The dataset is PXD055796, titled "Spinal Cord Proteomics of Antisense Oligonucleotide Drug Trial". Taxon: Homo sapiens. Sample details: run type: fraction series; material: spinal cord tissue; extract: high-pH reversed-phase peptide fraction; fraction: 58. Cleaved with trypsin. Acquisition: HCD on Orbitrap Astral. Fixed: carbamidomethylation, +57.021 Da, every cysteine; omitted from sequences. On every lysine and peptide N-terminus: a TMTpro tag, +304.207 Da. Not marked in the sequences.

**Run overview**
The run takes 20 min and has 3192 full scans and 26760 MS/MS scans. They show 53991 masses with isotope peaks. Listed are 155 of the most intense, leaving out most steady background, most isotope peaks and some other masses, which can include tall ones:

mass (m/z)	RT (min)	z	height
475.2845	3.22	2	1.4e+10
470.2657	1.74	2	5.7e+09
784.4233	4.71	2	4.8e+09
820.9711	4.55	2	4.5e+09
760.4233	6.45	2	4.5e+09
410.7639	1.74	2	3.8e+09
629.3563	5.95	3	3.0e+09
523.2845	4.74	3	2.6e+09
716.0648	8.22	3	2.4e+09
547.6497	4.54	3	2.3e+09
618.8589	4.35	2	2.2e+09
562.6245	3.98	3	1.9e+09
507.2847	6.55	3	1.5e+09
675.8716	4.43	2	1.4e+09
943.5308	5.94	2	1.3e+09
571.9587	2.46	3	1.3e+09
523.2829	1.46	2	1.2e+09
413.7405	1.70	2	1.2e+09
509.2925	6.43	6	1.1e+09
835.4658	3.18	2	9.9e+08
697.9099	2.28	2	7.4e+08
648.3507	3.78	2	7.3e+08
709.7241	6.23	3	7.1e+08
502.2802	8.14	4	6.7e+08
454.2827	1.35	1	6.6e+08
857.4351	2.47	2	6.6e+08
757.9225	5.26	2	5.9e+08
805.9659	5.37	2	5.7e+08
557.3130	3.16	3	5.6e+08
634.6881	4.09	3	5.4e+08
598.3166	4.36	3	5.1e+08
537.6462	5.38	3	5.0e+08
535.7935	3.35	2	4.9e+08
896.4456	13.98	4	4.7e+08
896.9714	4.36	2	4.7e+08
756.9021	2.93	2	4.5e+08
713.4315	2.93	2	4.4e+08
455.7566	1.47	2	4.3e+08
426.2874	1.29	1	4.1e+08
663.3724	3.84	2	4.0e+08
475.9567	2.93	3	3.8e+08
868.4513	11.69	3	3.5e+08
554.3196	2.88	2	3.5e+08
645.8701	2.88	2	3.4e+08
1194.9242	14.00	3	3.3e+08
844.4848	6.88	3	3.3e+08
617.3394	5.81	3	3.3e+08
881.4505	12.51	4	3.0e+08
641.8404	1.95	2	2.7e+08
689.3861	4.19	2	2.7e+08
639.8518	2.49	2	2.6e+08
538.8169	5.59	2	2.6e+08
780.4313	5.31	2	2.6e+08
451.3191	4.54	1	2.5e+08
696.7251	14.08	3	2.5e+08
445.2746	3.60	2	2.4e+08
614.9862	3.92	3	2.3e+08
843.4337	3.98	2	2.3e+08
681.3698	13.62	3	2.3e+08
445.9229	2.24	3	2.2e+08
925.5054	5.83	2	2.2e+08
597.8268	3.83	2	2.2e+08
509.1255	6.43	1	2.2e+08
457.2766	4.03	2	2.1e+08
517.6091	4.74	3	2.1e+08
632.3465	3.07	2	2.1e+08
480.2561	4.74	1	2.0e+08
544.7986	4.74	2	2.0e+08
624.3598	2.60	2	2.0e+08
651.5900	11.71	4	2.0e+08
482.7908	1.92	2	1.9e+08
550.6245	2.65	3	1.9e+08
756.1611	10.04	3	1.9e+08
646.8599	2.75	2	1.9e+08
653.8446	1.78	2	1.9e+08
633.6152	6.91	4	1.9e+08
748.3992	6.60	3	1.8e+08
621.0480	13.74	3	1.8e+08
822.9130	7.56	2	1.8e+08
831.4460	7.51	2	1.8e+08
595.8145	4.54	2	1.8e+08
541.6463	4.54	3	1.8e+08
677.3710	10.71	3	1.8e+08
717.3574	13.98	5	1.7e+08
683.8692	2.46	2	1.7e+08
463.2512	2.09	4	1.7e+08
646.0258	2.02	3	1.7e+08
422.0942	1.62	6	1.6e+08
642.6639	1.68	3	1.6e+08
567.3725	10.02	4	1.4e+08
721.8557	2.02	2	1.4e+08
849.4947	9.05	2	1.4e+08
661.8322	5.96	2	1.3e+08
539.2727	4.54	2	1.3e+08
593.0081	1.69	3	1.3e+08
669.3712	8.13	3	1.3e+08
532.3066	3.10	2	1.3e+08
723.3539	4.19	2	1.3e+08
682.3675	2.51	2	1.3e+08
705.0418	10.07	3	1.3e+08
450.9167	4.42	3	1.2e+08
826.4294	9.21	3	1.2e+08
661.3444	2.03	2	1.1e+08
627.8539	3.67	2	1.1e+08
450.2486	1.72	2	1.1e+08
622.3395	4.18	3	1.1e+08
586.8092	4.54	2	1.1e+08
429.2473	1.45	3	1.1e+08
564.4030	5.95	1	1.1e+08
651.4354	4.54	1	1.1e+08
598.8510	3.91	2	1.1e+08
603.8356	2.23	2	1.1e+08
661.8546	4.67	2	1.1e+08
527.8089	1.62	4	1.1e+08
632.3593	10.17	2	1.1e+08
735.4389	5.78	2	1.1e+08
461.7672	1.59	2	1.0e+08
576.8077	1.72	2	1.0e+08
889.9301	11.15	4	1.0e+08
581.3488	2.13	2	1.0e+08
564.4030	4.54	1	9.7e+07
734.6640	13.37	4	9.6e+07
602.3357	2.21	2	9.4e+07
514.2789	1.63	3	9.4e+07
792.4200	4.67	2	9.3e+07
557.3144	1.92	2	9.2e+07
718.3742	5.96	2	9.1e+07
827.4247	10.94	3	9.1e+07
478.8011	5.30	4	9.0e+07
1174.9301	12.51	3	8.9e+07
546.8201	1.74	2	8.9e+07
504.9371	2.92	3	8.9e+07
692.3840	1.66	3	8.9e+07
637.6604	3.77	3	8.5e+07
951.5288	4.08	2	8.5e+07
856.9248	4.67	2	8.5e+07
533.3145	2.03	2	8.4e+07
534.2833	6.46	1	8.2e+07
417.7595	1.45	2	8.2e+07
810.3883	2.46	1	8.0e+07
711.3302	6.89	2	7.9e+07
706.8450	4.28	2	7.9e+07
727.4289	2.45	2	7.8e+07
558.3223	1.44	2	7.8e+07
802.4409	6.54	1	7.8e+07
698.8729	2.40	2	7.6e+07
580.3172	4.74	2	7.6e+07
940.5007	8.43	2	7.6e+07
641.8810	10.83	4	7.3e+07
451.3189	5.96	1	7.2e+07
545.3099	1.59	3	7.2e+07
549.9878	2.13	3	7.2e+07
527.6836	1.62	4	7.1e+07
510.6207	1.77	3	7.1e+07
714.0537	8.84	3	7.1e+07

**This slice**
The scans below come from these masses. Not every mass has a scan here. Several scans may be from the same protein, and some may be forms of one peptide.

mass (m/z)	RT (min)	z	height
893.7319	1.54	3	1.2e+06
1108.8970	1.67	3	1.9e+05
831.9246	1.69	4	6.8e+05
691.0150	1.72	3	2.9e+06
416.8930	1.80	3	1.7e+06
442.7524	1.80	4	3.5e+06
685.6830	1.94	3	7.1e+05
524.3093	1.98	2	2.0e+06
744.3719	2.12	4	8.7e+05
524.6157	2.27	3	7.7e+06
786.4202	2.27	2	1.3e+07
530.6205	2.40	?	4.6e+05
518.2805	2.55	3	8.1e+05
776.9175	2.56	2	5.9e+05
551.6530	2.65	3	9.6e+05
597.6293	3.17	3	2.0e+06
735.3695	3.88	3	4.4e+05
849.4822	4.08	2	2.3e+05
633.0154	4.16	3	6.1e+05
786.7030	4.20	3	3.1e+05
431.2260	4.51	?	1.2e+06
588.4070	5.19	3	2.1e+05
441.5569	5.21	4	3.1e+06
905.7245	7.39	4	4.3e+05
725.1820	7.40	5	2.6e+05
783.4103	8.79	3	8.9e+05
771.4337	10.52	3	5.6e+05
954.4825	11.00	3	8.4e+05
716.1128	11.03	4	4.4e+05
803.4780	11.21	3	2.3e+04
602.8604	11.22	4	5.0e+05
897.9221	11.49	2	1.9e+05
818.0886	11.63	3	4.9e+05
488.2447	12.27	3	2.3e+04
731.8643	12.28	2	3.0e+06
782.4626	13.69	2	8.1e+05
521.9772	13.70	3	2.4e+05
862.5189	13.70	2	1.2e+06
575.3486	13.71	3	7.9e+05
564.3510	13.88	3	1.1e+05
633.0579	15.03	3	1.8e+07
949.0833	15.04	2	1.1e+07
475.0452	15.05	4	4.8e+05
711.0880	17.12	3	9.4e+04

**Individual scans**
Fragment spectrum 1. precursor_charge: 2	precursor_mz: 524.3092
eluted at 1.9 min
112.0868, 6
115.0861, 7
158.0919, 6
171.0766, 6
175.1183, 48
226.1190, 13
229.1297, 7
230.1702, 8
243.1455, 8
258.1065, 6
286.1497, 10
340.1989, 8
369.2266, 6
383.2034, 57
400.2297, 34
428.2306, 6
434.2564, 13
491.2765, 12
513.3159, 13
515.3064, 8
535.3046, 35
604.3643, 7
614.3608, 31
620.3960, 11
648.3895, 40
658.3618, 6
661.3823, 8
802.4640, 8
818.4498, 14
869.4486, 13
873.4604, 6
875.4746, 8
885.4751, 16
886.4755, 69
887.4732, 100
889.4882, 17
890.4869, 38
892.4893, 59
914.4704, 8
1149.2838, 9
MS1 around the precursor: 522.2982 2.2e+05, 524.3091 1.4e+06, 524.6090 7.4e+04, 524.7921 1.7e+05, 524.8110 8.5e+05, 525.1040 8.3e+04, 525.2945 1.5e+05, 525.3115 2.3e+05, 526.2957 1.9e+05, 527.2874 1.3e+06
Peaks accounted for:
383.2034: y4-NH3
175.1183: y1
648.3895: b3
535.3046: b2
400.2297: y4
614.3608: y6
434.2564: b1
513.3159: y5
226.1190: internal PGA
620.3960: a3
286.1497: y3-NH3
802.4640: b5
515.3064: prec-H2O++
229.1297: y2-NH3
158.0919: y1-NH3
112.0868: imm R-NH3
Sequence: ETLPGAR
Conf.: near certain, 98%
Protein: Methionine synthase (MTR, Q99707) (or a close relative)

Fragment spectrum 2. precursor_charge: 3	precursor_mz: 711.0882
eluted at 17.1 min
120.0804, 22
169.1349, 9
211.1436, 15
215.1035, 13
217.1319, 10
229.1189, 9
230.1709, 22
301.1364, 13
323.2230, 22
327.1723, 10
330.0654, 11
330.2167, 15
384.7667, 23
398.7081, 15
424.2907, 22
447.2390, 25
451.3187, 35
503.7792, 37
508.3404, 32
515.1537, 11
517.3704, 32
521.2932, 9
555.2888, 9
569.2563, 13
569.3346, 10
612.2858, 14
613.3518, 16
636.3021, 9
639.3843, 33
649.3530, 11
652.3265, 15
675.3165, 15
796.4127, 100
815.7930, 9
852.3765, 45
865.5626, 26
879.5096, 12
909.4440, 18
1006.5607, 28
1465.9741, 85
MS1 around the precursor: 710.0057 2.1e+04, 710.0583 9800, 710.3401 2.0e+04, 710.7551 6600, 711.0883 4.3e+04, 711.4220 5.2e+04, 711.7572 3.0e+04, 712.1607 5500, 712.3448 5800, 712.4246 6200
Peaks accounted for:
796.4127: b4
451.3187: y1
639.3843: y3
508.3404: y2
1006.5607: b6
865.5626: y5
120.0804: imm F
649.3530: b3
521.2932: b2
Sequence: TDQFPLFLIIMGK
Conf.: near certain, 99%
Protein: FAS-associated factor 1 (FAF1, Q9UNN5)

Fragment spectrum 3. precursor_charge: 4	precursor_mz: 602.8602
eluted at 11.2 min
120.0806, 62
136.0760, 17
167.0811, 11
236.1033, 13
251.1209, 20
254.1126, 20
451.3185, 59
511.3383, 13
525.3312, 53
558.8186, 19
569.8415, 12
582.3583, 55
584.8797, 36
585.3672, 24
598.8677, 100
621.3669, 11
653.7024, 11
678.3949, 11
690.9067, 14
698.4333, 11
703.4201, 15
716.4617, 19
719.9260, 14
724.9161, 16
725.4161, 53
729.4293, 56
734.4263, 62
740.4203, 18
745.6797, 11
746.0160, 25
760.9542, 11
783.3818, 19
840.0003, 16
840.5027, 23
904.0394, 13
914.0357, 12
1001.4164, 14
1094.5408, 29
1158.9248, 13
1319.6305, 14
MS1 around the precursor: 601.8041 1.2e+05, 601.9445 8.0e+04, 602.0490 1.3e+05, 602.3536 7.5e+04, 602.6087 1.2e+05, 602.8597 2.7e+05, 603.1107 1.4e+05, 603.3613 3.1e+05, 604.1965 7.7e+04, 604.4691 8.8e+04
Peaks accounted for:
598.8677: b5++
120.0806: imm F
734.4263: b8++
451.3185: y1
729.4293: y3
582.3583: y2
525.3312: b4++
725.4161: b8-H2O++
840.5027: b10++
690.9067: b7++
914.0357: b11++
Sequence: KTPNFPSSVLFMK
Conf.: near certain, 99%
Protein: Myoferlin (MYOF, Q9NZM1)

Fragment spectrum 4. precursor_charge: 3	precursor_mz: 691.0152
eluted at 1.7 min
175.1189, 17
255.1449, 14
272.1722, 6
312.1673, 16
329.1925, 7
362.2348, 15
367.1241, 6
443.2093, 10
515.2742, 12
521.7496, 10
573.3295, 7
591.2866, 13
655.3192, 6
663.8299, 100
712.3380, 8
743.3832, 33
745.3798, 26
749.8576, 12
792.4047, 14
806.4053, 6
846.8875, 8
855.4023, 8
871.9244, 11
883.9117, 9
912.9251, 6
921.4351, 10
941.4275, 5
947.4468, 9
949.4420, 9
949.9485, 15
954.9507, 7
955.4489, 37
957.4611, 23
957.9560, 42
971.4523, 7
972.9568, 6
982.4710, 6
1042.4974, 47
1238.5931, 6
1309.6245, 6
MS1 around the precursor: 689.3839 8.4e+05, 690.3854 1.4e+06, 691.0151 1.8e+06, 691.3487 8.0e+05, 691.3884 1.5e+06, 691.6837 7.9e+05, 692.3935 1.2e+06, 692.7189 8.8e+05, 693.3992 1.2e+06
Peaks accounted for:
663.8299: y13++
1042.4974: y10
743.3832: y7
745.3798: b5
175.1189: y1
312.1673: y3-NH3
362.2348: b1
255.1449: y2-NH3
591.2866: y11-NH3++
749.8576: b13++
515.2742: b8++
871.9244: b15++
443.2093: y4-NH3
521.7496: y10++
846.8875: y17-NH3++
855.4023: y17++
712.3380: b12-H2O++
573.3295: b3
329.1925: y3
272.1722: y2
655.3192: y13-NH3++
1238.5931: y12-NH3
1309.6245: y13-NH3
806.4053: b14++
Sequence: GPNGDAGRP(ox)GEP(ox)GLMGPR
Conf.: likely, 70%
Protein: Collagen alpha-2(I) chain (COL1A2, P08123), if the peptide is right

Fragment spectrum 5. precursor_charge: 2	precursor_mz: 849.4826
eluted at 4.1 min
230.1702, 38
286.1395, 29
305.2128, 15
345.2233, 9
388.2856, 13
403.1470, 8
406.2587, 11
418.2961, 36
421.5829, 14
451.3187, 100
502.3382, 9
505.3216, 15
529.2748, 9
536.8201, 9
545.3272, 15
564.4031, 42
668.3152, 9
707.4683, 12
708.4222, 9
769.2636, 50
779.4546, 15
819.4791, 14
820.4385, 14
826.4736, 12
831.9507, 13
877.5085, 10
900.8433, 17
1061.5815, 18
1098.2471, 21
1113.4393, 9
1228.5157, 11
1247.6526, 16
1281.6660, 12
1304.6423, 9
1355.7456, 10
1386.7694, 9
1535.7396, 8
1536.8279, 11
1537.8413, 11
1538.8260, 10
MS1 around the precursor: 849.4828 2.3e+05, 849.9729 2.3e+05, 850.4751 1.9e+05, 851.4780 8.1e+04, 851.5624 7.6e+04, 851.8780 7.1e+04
Peaks accounted for:
451.3187: y1
418.2961: b1
1061.5815: b8
1247.6526: b10
779.4546: y5
305.2128: cleaved tag
820.4385: b5
708.4222: y4
403.1470: internal GEES
Sequence: IGEESVAAGEK
Conf.: near certain, 99%
Protein: Inositol monophosphatase 1 (IMPA1, P29218)

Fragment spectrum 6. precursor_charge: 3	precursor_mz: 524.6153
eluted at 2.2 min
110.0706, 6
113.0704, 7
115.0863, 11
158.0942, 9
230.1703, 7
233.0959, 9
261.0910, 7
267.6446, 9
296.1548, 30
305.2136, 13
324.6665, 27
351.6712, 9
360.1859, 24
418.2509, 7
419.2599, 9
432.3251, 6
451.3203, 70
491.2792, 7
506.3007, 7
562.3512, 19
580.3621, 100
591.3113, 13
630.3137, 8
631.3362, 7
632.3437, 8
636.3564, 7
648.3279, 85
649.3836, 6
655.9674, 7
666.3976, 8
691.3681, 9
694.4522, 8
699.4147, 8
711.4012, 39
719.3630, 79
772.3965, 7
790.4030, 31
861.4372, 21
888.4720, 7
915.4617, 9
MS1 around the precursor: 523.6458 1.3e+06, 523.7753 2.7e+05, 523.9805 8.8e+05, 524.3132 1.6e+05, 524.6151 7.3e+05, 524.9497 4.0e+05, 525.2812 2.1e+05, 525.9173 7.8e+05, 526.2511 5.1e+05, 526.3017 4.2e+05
Peaks accounted for:
580.3621: y2
648.3279: b4
719.3630: b5
451.3203: y1
711.4012: y3
790.4030: b6
861.4372: b7
562.3512: y2-H2O
305.2136: cleaved tag
591.3113: b3
233.0959: internal ME-CO
691.3681: a5
419.2599: b1
630.3137: b4-H2O
491.2792: y7++
261.0910: internal ME
772.3965: b6-H2O
Sequence: NN(deam)GGAAAMEK
Conf.: very likely, 95%
Protein: Phosphoserine aminotransferase (PSAT1, Q9Y617)

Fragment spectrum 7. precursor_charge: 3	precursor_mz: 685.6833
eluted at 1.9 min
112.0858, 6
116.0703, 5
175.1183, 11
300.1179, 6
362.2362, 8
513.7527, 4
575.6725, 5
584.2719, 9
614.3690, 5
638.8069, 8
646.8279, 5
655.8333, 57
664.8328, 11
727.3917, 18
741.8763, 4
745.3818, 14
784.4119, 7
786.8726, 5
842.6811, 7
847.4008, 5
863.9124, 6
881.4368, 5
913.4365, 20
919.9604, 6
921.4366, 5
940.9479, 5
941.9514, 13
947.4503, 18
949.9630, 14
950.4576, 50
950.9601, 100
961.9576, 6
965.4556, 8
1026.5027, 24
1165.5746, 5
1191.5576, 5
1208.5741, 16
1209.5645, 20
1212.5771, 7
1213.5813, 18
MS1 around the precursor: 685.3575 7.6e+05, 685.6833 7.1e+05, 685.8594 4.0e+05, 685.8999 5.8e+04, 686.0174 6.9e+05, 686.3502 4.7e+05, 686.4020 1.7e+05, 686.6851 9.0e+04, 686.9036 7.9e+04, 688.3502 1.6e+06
Peaks accounted for:
655.8333: y13++
1026.5027: y10
727.3917: y7
745.3818: b5
175.1183: y1
664.8328: b11++
362.2362: b1
863.9124: b15++
112.0858: imm R-NH3
300.1179: internal P(ox)GE
1165.5746: y11-NH3
847.4008: y17++
646.8279: y13-H2O++
940.9479: b17++
513.7527: y10++
741.8763: b13++
Sequence: GPNGDAGRP(ox)GEPGLMGPR
Conf.: likely, 75%
Runners-up: GPNGDAGRPGEPGLM(ox)GPR (long shot, 10%)
Positional isomers that this scan does not fully resolve.
Protein: Collagen alpha-2(I) chain (COL1A2, P08123)

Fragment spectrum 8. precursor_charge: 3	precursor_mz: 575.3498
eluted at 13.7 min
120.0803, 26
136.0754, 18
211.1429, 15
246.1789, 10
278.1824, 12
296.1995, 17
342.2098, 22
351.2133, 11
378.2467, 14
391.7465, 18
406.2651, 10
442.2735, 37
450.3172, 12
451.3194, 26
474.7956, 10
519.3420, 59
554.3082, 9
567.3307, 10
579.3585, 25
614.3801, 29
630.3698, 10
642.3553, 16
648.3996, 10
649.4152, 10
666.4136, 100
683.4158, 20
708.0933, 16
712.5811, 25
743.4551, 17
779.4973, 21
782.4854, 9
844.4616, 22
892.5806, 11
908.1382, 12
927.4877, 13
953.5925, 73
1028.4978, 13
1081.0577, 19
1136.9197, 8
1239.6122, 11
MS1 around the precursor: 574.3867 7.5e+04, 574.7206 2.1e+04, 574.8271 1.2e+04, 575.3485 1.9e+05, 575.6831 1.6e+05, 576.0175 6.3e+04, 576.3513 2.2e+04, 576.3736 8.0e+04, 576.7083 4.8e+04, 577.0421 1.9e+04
Peaks accounted for:
666.4136: b3
519.3420: b2
614.3801: y2
451.3194: y1
120.0803: imm F
779.4973: b4
136.0754: imm Y
892.5806: b5
406.2651: b1
648.3996: b3-H2O
Sequence: TIFIISMYK
Conf.: near certain, 99%
Protein: Interleukin-18 (IL18, Q14116)

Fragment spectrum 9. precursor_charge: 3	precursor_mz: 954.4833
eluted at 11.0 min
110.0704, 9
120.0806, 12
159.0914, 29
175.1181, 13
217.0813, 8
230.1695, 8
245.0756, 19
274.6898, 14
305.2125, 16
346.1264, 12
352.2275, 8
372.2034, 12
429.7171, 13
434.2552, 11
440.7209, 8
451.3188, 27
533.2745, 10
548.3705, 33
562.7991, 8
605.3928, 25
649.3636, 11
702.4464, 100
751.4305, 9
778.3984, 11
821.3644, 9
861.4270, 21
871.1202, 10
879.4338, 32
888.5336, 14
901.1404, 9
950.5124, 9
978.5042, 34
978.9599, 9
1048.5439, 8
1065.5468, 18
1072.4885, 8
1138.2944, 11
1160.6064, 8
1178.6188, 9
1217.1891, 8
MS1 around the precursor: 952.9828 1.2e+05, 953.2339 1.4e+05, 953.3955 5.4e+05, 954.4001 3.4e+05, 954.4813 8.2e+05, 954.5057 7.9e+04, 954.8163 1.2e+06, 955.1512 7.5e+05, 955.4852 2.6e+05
Peaks accounted for:
702.4464: y4
978.5042: b6
548.3705: y2
879.4338: b5
159.0914: imm W
451.3188: y1
605.3928: y3
861.4270: b5-H2O
245.0756: internal ED
1065.5468: b7
305.2125: cleaved tag
888.5336: y5
274.6898: y2++
120.0806: imm F
346.1264: internal DET
434.2552: b1
950.5124: a6
1178.6188: b8
1160.6064: b8-H2O
217.0813: internal SE
Sequence: EQSETVSLSEDETFSWPGPK
Conf.: near certain, 99%
Protein: Rho GTPase-activating protein 21 (ARHGAP21, Q5T5U3)

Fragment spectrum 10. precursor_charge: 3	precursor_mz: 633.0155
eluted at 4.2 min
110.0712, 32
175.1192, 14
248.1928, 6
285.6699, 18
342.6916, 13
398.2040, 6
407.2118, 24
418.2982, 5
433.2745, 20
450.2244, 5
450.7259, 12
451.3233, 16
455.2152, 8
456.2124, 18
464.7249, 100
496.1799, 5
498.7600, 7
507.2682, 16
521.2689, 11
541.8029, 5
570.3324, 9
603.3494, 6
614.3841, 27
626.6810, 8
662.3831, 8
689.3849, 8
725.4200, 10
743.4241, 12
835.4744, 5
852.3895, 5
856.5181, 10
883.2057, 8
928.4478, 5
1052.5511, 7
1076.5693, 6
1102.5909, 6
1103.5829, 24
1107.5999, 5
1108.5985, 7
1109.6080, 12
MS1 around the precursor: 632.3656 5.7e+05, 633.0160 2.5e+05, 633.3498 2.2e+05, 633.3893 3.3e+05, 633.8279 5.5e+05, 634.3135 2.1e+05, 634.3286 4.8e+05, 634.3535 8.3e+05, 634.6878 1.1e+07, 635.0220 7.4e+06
Peaks accounted for:
464.7249: b5++
110.0712: imm H
614.3841: y2
407.2118: b4++
433.2745: b1
456.2124: b5-NH3++
285.6699: b2++
451.3233: y1
342.6916: b3++
743.4241: y3
521.2689: b6++
856.5181: y4
725.4200: y3-H2O
570.3324: b2
398.2040: b4-H2O++
928.4478: b5
496.1799: internal HNED
Sequence: QHNEDILEYK
Conf.: near certain, 99%
Protein: NADH dehydrogenase [ubiquinone] 1 subunit C1, mitochondrial (NDUFC1, O43677)

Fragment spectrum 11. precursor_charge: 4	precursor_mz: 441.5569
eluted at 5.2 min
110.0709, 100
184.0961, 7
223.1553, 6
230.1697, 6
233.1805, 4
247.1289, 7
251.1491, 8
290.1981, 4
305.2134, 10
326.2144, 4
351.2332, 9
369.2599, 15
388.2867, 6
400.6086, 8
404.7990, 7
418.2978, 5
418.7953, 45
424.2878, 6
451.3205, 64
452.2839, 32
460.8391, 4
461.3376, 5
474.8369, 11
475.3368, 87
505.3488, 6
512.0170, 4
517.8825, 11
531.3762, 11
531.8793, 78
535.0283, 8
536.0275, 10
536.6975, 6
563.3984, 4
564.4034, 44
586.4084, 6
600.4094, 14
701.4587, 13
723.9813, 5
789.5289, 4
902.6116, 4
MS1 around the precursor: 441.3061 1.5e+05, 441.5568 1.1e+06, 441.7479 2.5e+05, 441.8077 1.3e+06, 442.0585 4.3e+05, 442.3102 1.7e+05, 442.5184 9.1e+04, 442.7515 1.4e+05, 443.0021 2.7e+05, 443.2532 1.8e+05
Peaks accounted for:
110.0709: imm H
475.3368: b3++
531.8793: b4++
451.3205: y1
564.4034: y2
600.4094: b5++
701.4587: y3
305.2134: cleaved tag
351.2332: y3++
251.1491: internal LH
400.6086: b5+++
223.1553: internal LH-CO
418.2978: b1
Sequence: LVKLHIK
Conf.: near certain, 98%
Protein: Polypeptide N-acetylgalactosaminyltransferase 3 (GALNT3, Q14435)

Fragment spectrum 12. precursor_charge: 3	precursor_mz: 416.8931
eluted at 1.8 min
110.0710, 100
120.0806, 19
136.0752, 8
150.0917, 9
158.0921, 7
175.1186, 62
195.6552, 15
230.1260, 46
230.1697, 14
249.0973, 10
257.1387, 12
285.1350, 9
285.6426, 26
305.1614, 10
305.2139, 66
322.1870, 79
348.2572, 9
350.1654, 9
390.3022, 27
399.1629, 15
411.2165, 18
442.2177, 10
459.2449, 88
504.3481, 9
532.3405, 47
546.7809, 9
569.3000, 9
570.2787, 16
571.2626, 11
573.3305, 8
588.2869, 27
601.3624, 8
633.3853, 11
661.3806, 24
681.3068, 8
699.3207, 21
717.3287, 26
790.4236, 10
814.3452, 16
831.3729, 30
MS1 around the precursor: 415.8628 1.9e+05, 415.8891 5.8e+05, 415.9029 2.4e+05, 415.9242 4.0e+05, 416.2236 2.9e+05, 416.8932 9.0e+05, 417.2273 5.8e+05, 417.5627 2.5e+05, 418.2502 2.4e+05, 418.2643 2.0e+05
Peaks accounted for:
110.0710: imm H
459.2449: y3
322.1870: y2
305.2139: cleaved tag
175.1186: y1
532.3405: b2
230.1260: y3++
831.3729: y6
588.2869: y4
390.3022: a1
717.3287: y5
285.6426: y4-H2O++
661.3806: b3
699.3207: y5-H2O
120.0806: imm F
411.2165: prec-NH3+++
814.3452: y6-NH3
570.2787: y4-H2O
257.1387: internal HF-CO
633.3853: a3
571.2626: y4-NH3
305.1614: y2-NH3
790.4236: b4
442.2177: y3-NH3
285.1350: internal HF
504.3481: a2
350.1654: y5-H2O++
158.0921: y1-NH3
Sequence: LNEEHFR
Conf.: near certain, 99%
Protein: Methionine synthase (MTR, Q99707)

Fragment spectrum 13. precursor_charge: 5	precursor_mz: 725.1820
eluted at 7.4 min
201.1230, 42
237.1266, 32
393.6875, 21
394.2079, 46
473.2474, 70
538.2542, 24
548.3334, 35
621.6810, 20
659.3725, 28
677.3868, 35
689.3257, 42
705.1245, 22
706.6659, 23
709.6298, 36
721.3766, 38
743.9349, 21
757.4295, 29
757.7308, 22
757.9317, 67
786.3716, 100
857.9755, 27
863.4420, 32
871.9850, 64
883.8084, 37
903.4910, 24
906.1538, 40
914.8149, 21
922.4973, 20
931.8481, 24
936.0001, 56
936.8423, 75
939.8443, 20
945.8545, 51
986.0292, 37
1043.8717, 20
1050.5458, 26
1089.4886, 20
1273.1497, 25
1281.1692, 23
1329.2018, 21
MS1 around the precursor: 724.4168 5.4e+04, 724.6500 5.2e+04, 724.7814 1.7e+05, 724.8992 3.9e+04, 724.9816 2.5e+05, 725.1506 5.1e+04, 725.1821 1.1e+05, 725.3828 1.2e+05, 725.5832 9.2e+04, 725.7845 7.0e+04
Peaks accounted for:
786.3716: y8
473.2474: y5
757.9317: b11++ isotope
936.0001: b14++
689.3257: y7
721.3766: prec-NH3^5
548.3334: a3
677.3868: b4
237.1266: y5++
757.4295: b11++
659.3725: b4-H2O
393.6875: y8++
1089.4886: y11
Sequence: EAATLEVERPLPMEVEKN(deam)STPSEPGSGR selected as M+2
Conf.: very likely, 85%
Protein: Hepatoma-derived growth factor (HDGF, P51858)

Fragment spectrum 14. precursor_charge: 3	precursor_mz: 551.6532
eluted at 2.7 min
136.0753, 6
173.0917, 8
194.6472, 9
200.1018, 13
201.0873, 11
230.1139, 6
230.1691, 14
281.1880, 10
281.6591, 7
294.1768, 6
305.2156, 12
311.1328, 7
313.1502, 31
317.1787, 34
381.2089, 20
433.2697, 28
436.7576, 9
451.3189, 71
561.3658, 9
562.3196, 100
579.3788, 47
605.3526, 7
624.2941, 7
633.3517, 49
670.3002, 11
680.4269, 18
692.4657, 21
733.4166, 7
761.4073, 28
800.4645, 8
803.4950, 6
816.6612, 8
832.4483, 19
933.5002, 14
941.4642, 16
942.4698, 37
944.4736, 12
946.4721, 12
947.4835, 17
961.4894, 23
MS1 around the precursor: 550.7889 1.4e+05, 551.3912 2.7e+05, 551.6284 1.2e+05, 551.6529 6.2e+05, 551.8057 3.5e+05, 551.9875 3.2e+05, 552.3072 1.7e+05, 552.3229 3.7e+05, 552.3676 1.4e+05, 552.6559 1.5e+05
Peaks accounted for:
562.3196: b2
451.3189: y1
633.3517: b3
579.3788: y2
433.2697: b1
761.4073: b4
961.4894: b6
692.4657: y3
832.4483: b5
933.5002: a6
200.1018: internal AQ
944.4736: b6-NH3
305.2156: cleaved tag
201.0873: internal EA
561.3658: y2-H2O
173.0917: internal EA-CO
733.4166: a4
605.3526: a3
803.4950: y4-H2O
Sequence: QEAQAELQK
Conf.: near certain, 99%
Protein: Protein diaphanous homolog 2 (DIAPH2, O60879)

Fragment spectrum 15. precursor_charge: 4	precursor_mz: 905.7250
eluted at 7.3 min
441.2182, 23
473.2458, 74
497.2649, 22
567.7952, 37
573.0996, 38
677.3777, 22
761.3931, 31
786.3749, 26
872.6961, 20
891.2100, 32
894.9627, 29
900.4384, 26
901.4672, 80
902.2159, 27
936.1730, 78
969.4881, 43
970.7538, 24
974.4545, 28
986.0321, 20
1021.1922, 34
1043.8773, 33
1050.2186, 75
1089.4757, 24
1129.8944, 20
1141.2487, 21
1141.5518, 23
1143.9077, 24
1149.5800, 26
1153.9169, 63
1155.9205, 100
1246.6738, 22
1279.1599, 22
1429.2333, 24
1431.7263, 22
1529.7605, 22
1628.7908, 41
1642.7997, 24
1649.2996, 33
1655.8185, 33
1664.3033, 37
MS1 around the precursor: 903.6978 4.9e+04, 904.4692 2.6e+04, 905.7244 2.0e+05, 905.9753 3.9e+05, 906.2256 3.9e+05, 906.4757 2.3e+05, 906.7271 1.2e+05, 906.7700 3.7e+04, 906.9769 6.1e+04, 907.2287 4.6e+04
Peaks accounted for:
901.4672: prec-NH3++++
473.2458: y5
761.3931: y12++
974.4545: y10
786.3749: y8
1089.4757: y11
677.3777: b4
Sequence: EAATLEVERPLPMEVEKN(deam)STPSEPGSGR
Conf.: toss-up, 60%
Protein: Hepatoma-derived growth factor (HDGF, P51858), if the peptide is right

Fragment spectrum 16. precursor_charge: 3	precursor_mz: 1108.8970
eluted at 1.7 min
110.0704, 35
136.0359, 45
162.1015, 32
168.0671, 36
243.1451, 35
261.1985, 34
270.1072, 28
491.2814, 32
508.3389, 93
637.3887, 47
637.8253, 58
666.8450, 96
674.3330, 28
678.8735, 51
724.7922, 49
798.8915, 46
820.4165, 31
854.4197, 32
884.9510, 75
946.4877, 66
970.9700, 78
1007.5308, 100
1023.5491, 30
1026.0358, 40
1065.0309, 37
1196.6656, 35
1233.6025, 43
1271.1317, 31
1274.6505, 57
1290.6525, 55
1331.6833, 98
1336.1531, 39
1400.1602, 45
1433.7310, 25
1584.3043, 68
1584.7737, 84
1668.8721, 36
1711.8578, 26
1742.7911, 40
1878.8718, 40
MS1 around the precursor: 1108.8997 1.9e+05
Peaks accounted for:
1007.5308: y7
1331.6833: y11
508.3389: y2
970.9700: y18-NH3++
637.8253: y10++
1274.6505: y10
637.3887: y3
1400.1602: b24-H2O++
1026.0358: b16++
1336.1531: b23-NH3++
491.2814: b2
1271.1317: b22-H2O++
Sequence: GESGNKGEP(ox)GSAGP(ox)QGPP(ox)GPSGEEGK
Conf.: long shot, 30%
Protein: Collagen alpha-2(I) chain (COL1A2, P08123), if the peptide is right

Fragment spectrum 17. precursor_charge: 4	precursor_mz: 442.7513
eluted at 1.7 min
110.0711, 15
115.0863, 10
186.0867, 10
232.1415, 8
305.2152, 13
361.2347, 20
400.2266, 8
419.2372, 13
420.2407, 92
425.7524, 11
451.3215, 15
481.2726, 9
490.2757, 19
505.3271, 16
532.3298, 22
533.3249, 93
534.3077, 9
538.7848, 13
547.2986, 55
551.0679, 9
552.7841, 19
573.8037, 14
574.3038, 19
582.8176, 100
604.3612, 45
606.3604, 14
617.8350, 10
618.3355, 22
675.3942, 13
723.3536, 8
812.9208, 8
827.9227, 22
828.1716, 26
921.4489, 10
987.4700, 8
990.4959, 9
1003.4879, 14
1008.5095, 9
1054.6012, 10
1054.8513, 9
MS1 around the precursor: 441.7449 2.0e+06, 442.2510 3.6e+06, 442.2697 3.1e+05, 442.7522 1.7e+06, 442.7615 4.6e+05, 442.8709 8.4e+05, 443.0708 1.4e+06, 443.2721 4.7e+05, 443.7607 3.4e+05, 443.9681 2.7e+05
Peaks accounted for:
582.8176: y7++
533.3249: b2
420.2407: b1
547.2986: y6++
604.3612: b3
618.3355: y8++
361.2347: y3++
490.2757: y5++
574.3038: y7-NH3++
505.3271: a2
451.3215: y1
538.7848: y6-NH3++
305.2152: cleaved tag
675.3942: b4
425.7524: y4++
186.0867: internal AN
481.2726: y5-H2O++
Sequence: DIAANEENRK
Conf.: near certain, 99%
Protein: Adapter SH3BGRL (SH3BGRL, O75368)

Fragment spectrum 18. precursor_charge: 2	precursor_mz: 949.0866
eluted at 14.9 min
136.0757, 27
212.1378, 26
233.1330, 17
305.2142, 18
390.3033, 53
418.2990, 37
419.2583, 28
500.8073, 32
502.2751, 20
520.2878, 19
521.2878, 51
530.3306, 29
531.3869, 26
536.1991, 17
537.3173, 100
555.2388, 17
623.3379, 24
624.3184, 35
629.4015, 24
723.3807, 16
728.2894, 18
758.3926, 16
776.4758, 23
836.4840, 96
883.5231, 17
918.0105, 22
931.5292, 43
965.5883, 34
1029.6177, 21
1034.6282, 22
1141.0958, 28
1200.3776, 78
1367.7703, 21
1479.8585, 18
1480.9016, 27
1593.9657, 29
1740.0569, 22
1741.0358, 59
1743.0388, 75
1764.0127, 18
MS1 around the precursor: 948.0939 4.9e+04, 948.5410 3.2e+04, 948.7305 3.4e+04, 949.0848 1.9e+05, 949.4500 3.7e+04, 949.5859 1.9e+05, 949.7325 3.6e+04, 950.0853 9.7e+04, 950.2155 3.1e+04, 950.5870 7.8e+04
Peaks accounted for:
537.3173: y5
390.3033: a1
418.2990: b1
531.3869: b2
1034.6282: y10
520.2878: y5-NH3
305.2142: cleaved tag
1479.8585: y14
Sequence: LLGQFTLIGIPPAPR
Conf.: very likely, 90%
Protein: Stress-70 protein, mitochondrial (HSPA9, P38646)

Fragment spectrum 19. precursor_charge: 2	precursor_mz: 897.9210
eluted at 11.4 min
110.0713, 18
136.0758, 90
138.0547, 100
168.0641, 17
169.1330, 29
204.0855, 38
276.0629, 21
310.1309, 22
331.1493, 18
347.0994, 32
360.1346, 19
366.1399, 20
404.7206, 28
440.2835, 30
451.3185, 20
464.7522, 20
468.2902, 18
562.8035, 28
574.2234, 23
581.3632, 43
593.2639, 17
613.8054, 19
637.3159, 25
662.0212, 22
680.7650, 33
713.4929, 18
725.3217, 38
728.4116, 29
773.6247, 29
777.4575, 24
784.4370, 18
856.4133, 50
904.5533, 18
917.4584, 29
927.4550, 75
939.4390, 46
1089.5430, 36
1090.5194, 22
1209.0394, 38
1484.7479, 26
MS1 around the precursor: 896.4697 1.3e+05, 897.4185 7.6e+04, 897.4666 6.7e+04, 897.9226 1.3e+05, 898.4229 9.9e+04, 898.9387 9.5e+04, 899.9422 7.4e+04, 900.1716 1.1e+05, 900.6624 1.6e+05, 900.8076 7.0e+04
Peaks accounted for:
136.0758: imm Y
927.4550: b5
856.4133: b4
939.4390: y8
581.3632: b2
347.0994: internal CDA
440.2835: a1
1090.5194: b6
360.1346: internal QCA
Sequence: YLCDAYQCADVI
Conf.: toss-up, 60%
Protein: Glutathione S-transferase LANCL1 (LANCL1, O43813), if the peptide is right

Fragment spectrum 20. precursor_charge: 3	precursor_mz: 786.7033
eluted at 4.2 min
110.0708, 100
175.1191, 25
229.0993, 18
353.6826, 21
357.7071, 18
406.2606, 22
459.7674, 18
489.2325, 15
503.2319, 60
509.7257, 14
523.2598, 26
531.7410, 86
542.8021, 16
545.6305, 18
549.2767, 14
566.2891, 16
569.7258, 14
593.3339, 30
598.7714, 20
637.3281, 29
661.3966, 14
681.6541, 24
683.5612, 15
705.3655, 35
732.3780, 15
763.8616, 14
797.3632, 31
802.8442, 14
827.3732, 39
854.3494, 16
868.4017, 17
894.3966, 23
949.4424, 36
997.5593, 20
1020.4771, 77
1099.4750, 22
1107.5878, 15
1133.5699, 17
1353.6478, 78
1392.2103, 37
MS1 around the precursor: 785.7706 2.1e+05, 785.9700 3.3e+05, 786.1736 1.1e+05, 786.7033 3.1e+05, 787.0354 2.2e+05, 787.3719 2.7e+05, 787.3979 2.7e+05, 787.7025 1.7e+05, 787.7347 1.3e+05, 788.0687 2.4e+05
Peaks accounted for:
110.0708: imm H
531.7410: b7++
1353.6478: y12
1020.4771: y9
503.2319: b6++
827.3732: b12++
949.4424: y8
705.3655: y6
797.3632: b4
637.3281: b3
175.1191: y1
406.2606: b1
868.4017: b5
1133.5699: y10
566.2891: b2
549.2767: y4
Sequence: TCACAHGYLAEDGVTCLR
Conf.: near certain, 99%
Protein: Low-density lipoprotein receptor-related protein 1B (LRP1B, Q9NZR2)

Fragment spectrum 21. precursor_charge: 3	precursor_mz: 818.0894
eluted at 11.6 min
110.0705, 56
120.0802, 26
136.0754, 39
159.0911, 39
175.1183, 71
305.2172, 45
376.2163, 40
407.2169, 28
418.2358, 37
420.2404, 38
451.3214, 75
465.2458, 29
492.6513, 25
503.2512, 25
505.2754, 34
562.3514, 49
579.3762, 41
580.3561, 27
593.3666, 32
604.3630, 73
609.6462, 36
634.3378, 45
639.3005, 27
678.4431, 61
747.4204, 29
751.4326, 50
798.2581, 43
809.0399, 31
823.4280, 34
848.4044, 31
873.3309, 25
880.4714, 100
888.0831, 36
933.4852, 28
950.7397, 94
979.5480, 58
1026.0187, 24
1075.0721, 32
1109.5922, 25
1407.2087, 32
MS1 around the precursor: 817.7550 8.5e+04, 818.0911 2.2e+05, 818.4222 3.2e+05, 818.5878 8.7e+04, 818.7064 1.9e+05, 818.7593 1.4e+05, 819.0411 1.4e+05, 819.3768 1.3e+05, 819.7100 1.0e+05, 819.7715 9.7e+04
Peaks accounted for:
880.4714: b5
451.3214: y1
604.3630: b3
678.4431: y3
979.5480: b6
751.4326: b4
562.3514: y2-NH3
579.3762: y2
136.0754: imm Y
420.2404: b1
120.0802: imm F
Sequence: DIAFEVEDCDYIVQK
Conf.: near certain, 99%
Protein: 4-hydroxyphenylpyruvate dioxygenase (HPD, P32754)

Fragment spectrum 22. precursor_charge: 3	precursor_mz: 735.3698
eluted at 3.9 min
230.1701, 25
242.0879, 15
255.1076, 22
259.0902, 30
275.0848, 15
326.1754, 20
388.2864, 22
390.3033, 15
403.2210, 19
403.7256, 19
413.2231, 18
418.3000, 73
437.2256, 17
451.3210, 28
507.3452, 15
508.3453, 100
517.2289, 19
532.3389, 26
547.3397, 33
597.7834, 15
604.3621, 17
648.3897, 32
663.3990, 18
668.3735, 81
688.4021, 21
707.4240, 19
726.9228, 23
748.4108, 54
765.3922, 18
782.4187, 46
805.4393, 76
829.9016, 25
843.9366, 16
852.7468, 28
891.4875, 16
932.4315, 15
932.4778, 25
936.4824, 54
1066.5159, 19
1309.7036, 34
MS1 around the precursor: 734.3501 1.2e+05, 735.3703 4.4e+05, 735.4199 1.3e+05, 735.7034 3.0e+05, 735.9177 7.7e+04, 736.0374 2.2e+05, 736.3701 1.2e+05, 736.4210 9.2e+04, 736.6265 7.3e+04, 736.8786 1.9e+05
Peaks accounted for:
508.3453: y2
668.3735: y3
805.4393: b5
418.3000: b1
748.4108: b4
936.4824: b6
451.3210: y1
532.3389: b2
326.1754: y3-NH3++
765.3922: y4-H2O
390.3033: a1
Sequence: LNSEGMEEARN(deam)CGK
Conf.: very likely, 85%
Runners-up: LNSEGMEEARNCGK selected as M+1 (long shot, 5%)
Deamidation and a 13C precursor both add about 1 Da.
Protein: Bisphosphoglycerate mutase (BPGM, P07738)

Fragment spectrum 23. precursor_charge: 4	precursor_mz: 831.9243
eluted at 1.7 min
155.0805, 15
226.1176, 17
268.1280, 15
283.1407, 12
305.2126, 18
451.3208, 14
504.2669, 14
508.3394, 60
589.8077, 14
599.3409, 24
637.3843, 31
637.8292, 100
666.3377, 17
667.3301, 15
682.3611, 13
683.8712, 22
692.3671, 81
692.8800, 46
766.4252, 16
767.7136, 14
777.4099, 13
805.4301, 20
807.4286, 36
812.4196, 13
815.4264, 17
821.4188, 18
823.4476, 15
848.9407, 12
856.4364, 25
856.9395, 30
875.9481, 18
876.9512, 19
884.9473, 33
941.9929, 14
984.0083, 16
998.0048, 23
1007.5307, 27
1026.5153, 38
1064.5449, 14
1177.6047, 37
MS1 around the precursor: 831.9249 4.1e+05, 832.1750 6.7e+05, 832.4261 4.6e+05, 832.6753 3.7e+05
Peaks accounted for: no assignments
Sequence: unidentified

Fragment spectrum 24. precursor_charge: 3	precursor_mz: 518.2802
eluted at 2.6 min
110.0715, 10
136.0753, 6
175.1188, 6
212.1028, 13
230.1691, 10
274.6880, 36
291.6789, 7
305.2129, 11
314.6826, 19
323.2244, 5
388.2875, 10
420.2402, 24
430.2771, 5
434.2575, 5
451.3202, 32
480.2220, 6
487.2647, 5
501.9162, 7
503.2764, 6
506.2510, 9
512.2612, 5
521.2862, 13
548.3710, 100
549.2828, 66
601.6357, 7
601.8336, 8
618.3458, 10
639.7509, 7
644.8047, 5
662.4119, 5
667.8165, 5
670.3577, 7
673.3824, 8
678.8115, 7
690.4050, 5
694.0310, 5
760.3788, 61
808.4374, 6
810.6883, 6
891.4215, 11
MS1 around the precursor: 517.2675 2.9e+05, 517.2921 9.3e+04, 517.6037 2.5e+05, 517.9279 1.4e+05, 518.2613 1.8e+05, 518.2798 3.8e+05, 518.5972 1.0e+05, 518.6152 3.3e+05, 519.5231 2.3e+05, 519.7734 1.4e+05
Peaks accounted for:
548.3710: y2
549.2828: b2
760.3788: b4
274.6880: y2++
451.3202: y1
420.2402: b1
521.2862: a2
212.1028: internal PN
305.2129: cleaved tag
891.4215: b5
618.3458: a3
662.4119: y3
Sequence: DEPNMNPK
Conf.: near certain, 99%
Protein: Myoferlin (MYOF, Q9NZM1) (or a close relative)

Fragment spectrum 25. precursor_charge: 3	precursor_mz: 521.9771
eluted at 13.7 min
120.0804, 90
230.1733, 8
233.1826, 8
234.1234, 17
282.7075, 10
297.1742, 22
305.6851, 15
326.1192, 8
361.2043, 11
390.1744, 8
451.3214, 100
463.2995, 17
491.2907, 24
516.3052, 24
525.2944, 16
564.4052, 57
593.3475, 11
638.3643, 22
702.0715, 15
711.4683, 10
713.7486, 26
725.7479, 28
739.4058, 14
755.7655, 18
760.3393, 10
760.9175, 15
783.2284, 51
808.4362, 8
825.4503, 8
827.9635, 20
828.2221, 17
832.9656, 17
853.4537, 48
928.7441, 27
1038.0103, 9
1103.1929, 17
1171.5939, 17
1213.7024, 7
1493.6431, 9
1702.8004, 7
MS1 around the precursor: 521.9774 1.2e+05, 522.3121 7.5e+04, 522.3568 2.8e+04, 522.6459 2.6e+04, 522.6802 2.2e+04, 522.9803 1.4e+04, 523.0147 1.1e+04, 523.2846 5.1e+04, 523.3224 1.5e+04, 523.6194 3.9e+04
Peaks accounted for:
451.3214: y1
120.0804: imm F
564.4052: y2
853.4537: b4
491.2907: b1
516.3052: prec-NH3+++
638.3643: b2
463.2995: a1
739.4058: b3
711.4683: y3
282.7075: y2++
Sequence: WFTNFLK
Conf.: near certain, 99%
Protein: Mitochondrial amidoxime reducing component 2 (MTARC2, Q969Z3)

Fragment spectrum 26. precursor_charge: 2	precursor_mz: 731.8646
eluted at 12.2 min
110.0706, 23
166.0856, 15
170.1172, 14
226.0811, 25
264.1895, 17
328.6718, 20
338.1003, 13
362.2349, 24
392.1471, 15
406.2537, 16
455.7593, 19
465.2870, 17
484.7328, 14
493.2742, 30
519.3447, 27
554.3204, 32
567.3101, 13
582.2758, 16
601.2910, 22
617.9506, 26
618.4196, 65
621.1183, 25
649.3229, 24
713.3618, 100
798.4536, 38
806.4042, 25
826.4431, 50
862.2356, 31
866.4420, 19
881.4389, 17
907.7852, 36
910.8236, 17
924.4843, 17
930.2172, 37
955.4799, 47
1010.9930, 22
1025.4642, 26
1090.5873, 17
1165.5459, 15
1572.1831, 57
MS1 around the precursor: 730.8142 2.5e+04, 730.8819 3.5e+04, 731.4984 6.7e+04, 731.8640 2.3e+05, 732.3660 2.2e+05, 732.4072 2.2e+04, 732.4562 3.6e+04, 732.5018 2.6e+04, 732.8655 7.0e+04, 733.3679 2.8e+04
Peaks accounted for:
713.3618: b4
826.4431: b5
955.4799: b6
493.2742: b2
362.2349: b1
166.0856: y1
Sequence: GMYGIENEVF
Conf.: near certain, 99%
Protein: L-lactate dehydrogenase B chain (LDHB, P07195)

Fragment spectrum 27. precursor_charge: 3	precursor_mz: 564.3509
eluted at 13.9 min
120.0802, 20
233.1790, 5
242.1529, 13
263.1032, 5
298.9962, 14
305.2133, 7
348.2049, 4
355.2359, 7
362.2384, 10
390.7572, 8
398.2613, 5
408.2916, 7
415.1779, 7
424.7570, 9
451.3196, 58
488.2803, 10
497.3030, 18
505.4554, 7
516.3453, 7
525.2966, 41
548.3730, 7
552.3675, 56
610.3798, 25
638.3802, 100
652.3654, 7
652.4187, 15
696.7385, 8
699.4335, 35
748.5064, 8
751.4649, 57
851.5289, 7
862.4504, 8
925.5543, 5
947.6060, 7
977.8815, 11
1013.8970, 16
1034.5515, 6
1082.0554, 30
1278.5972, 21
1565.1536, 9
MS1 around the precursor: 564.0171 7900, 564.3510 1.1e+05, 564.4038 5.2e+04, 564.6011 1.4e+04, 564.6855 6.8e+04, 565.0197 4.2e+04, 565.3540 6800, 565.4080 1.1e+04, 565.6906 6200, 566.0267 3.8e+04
Peaks accounted for:
638.3802: b3
451.3196: y1
751.4649: b4
552.3675: y2
525.2966: b2
699.4335: y3
610.3798: a3
120.0802: imm F
497.3030: a2
362.2384: b1
355.2359: internal LLQ
305.2133: cleaved tag
Sequence: GYLLQIFTK
Conf.: near certain, 99%
Protein: 4-hydroxyphenylpyruvate dioxygenase (HPD, P32754)

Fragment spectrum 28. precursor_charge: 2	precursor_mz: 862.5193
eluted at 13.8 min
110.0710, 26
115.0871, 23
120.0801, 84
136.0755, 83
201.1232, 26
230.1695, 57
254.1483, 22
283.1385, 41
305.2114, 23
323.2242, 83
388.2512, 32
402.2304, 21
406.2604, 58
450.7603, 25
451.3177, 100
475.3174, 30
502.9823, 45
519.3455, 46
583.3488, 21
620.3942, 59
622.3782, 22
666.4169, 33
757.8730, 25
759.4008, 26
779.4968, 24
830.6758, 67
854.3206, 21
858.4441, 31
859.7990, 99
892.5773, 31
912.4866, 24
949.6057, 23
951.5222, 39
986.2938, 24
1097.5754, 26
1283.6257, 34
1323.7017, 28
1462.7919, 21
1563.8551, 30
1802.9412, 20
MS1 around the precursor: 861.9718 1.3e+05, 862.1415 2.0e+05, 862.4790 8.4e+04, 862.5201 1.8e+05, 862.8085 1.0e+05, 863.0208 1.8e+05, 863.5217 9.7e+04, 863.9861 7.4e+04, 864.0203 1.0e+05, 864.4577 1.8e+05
The same neutral mass as scan 8, in a different charge state and at about the same time. Shared peaks include scan 8's b1, b2, b3, b4, b5 and y1.
Peaks accounted for:
451.3177: y1
120.0801: imm F
136.0755: imm Y
406.2604: b1
519.3455: b2
666.4169: b3
892.5773: b5
779.4968: b4
305.2114: cleaved tag
Sequence: TIFIISMYK
Conf.: near certain, 99%
Protein: Interleukin-18 (IL18, Q14116)

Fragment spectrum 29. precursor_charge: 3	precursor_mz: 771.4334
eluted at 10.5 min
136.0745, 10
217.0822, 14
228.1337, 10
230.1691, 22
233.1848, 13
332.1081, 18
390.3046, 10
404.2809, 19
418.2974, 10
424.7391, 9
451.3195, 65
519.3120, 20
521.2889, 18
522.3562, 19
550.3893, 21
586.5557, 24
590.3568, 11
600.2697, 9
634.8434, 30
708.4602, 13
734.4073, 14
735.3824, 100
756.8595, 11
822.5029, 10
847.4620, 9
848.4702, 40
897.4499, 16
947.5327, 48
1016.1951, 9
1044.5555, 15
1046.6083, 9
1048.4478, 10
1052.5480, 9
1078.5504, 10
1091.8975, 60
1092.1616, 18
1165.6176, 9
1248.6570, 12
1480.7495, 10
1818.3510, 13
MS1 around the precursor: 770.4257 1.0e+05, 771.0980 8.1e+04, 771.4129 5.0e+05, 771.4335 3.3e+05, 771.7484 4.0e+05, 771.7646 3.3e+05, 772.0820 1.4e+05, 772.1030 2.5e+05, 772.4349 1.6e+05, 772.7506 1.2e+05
Peaks accounted for:
735.3824: b4
451.3195: y1
947.5327: b6
848.4702: b5
550.3893: y2
521.2889: b2
332.1081: internal SED
217.0822: internal SE
708.4602: y4
228.1337: internal LN
822.5029: y5
1046.6083: b7
Sequence: SEVDIVVSEDLNGTVK
Conf.: near certain, 99%
Protein: Inhibitor of nuclear factor kappa-B kinase subunit beta (IKBKB, O14920)

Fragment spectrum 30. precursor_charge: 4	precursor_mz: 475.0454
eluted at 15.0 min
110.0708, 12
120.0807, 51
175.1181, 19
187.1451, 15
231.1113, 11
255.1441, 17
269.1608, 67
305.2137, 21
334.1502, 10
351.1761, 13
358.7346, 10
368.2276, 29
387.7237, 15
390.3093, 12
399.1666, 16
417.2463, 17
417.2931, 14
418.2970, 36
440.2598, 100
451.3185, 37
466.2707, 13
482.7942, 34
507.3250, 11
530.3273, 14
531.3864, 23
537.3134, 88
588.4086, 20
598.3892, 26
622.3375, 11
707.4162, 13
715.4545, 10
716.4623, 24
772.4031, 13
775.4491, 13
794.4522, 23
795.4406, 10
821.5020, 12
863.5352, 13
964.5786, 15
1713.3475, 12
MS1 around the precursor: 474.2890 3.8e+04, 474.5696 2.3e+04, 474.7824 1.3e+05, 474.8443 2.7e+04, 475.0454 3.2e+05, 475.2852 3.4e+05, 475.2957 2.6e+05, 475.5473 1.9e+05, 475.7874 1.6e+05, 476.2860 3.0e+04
Same neutral mass as scan 18, at another charge and at about the same time. The peaks in common include scan 18's b1, b2 and y5.
Peaks accounted for:
440.2598: y4
537.3134: y5
269.1608: y5++
120.0807: imm F
418.2970: b1
716.4623: b4
531.3864: b2
305.2137: cleaved tag
588.4086: b3
175.1181: y1
255.1441: y2-NH3
964.5786: b6
707.4162: y7
863.5352: b5
390.3093: a1
Sequence: LLGQFTLIGIPPAPR
Conf.: near certain, 99%
Protein: Stress-70 protein, mitochondrial (HSPA9, P38646)

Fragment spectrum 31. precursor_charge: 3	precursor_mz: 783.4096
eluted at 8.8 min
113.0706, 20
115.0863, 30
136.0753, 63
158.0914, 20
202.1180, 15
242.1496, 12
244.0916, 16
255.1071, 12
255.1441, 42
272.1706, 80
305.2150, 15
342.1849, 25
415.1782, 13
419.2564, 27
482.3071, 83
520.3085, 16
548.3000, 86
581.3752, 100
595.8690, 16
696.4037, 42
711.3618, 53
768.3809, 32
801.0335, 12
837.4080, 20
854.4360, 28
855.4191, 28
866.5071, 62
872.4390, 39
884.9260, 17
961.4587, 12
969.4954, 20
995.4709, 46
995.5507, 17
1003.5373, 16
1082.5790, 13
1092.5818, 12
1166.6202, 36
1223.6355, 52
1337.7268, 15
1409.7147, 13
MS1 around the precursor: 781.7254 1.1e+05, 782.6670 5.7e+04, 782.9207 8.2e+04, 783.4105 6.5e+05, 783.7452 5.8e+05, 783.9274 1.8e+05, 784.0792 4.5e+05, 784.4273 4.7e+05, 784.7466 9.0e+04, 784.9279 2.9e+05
Peaks accounted for:
581.3752: y5
548.3000: b2
482.3071: y4
272.1706: y2
136.0753: imm Y
866.5071: y8
711.3618: b3
1223.6355: y12
995.4709: b6-NH3
255.1441: y2-NH3
696.4037: y6
1166.6202: y11
768.3809: b4
855.4191: b5
419.2564: b1
837.4080: b5-H2O
158.0914: y1-NH3
995.5507: y9
244.0916: internal NE
520.3085: a2
305.2150: cleaved tag
415.1782: internal EGID
Sequence: NEYGSR(cit)IGGNEGIDVPIPR
Conf.: near certain, 99%
Protein: Far upstream element-binding protein 1 (FUBP1, Q96AE4)

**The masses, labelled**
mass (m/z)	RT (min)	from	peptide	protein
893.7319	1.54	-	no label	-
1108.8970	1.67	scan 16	GESGNKGEP(ox)GSAGP(ox)QGPP(ox)GPSGEEGK (only a guess)	COL1A2, if the peptide is right
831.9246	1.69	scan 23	no label	-
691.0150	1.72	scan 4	GPNGDAGRP(ox)GEP(ox)GLMGPR (uncertain)	COL1A2, if the peptide is right
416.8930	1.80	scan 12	LNEEHFR	MTR
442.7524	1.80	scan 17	DIAANEENRK	SH3BGRL
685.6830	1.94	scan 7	GPNGDAGRP(ox)GEPGLMGPR (site uncertain)	COL1A2
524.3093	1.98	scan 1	ETLPGAR	MTR (or a close relative)
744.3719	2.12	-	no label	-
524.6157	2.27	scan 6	NN(deam)GGAAAMEK	PSAT1
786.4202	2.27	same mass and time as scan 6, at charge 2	NN(deam)GGAAAMEK	PSAT1
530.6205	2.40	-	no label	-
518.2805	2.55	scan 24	DEPNMNPK	MYOF (or a close relative)
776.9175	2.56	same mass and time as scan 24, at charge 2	DEPNMNPK	MYOF (or a close relative)
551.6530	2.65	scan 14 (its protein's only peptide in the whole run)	QEAQAELQK	DIAPH2 (rests on one peptide)
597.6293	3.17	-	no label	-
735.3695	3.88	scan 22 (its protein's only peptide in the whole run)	LNSEGMEEARN(deam)CGK	BPGM (rests on one peptide)
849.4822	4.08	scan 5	IGEESVAAGEK	IMPA1
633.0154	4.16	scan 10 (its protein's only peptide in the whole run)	QHNEDILEYK	NDUFC1 (rests on one peptide)
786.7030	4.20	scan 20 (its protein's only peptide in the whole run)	TCACAHGYLAEDGVTCLR	LRP1B (rests on one peptide)
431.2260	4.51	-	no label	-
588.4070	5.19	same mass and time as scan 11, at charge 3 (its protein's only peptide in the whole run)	LVKLHIK	GALNT3 (rests on one peptide)
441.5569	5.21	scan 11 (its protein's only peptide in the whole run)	LVKLHIK	GALNT3 (rests on one peptide)
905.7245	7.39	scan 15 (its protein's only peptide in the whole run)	EAATLEVERPLPMEVEKN(deam)STPSEPGSGR (uncertain)	HDGF, if the peptide is right (rests on one peptide)
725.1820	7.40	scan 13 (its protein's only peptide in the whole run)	EAATLEVERPLPMEVEKN(deam)STPSEPGSGR selected as M+2	HDGF (rests on one peptide)
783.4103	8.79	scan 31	NEYGSR(cit)IGGNEGIDVPIPR	FUBP1
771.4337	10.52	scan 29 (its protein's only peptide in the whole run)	SEVDIVVSEDLNGTVK	IKBKB (rests on one peptide)
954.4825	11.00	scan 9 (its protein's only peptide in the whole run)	EQSETVSLSEDETFSWPGPK	ARHGAP21 (rests on one peptide)
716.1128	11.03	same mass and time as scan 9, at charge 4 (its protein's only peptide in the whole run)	EQSETVSLSEDETFSWPGPK	ARHGAP21 (rests on one peptide)
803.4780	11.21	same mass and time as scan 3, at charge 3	KTPNFPSSVLFMK	MYOF
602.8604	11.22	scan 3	KTPNFPSSVLFMK	MYOF
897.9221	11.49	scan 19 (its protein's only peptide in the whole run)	YLCDAYQCADVI (uncertain)	LANCL1, if the peptide is right (rests on one peptide)
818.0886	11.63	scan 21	DIAFEVEDCDYIVQK	HPD
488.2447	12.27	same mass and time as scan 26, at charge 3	GMYGIENEVF	LDHB
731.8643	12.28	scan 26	GMYGIENEVF	LDHB
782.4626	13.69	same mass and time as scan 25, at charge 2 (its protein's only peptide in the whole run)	WFTNFLK	MTARC2 (rests on one peptide)
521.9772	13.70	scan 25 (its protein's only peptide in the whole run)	WFTNFLK	MTARC2 (rests on one peptide)
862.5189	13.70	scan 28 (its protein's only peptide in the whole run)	TIFIISMYK	IL18 (rests on one peptide)
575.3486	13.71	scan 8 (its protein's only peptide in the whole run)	TIFIISMYK	IL18 (rests on one peptide)
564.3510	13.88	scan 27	GYLLQIFTK	HPD
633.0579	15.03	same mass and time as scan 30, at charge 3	LLGQFTLIGIPPAPR	HSPA9
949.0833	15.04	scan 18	LLGQFTLIGIPPAPR	HSPA9
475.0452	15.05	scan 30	LLGQFTLIGIPPAPR	HSPA9
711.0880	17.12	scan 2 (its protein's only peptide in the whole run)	TDQFPLFLIIMGK	FAF1 (rests on one peptide)

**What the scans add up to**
- Scans 1 and 12: 2 peptides of Methionine synthase (MTR, Q99707). These scans cover residues 46-52 and 566-572 of its 1265 residues. 1 of the peptides could also come from a close relative.
- Scans 3 and 24: 2 peptides of Myoferlin (MYOF, Q9NZM1). These scans cover residues 1348-1360 and 1988-1995 of its 2061 residues. 1 of the peptides could also come from a close relative.
- Scans 21 and 27: 2 peptides of 4-hydroxyphenylpyruvate dioxygenase (HPD, P32754). These scans cover residues 95-109 and 330-338 of its 393 residues.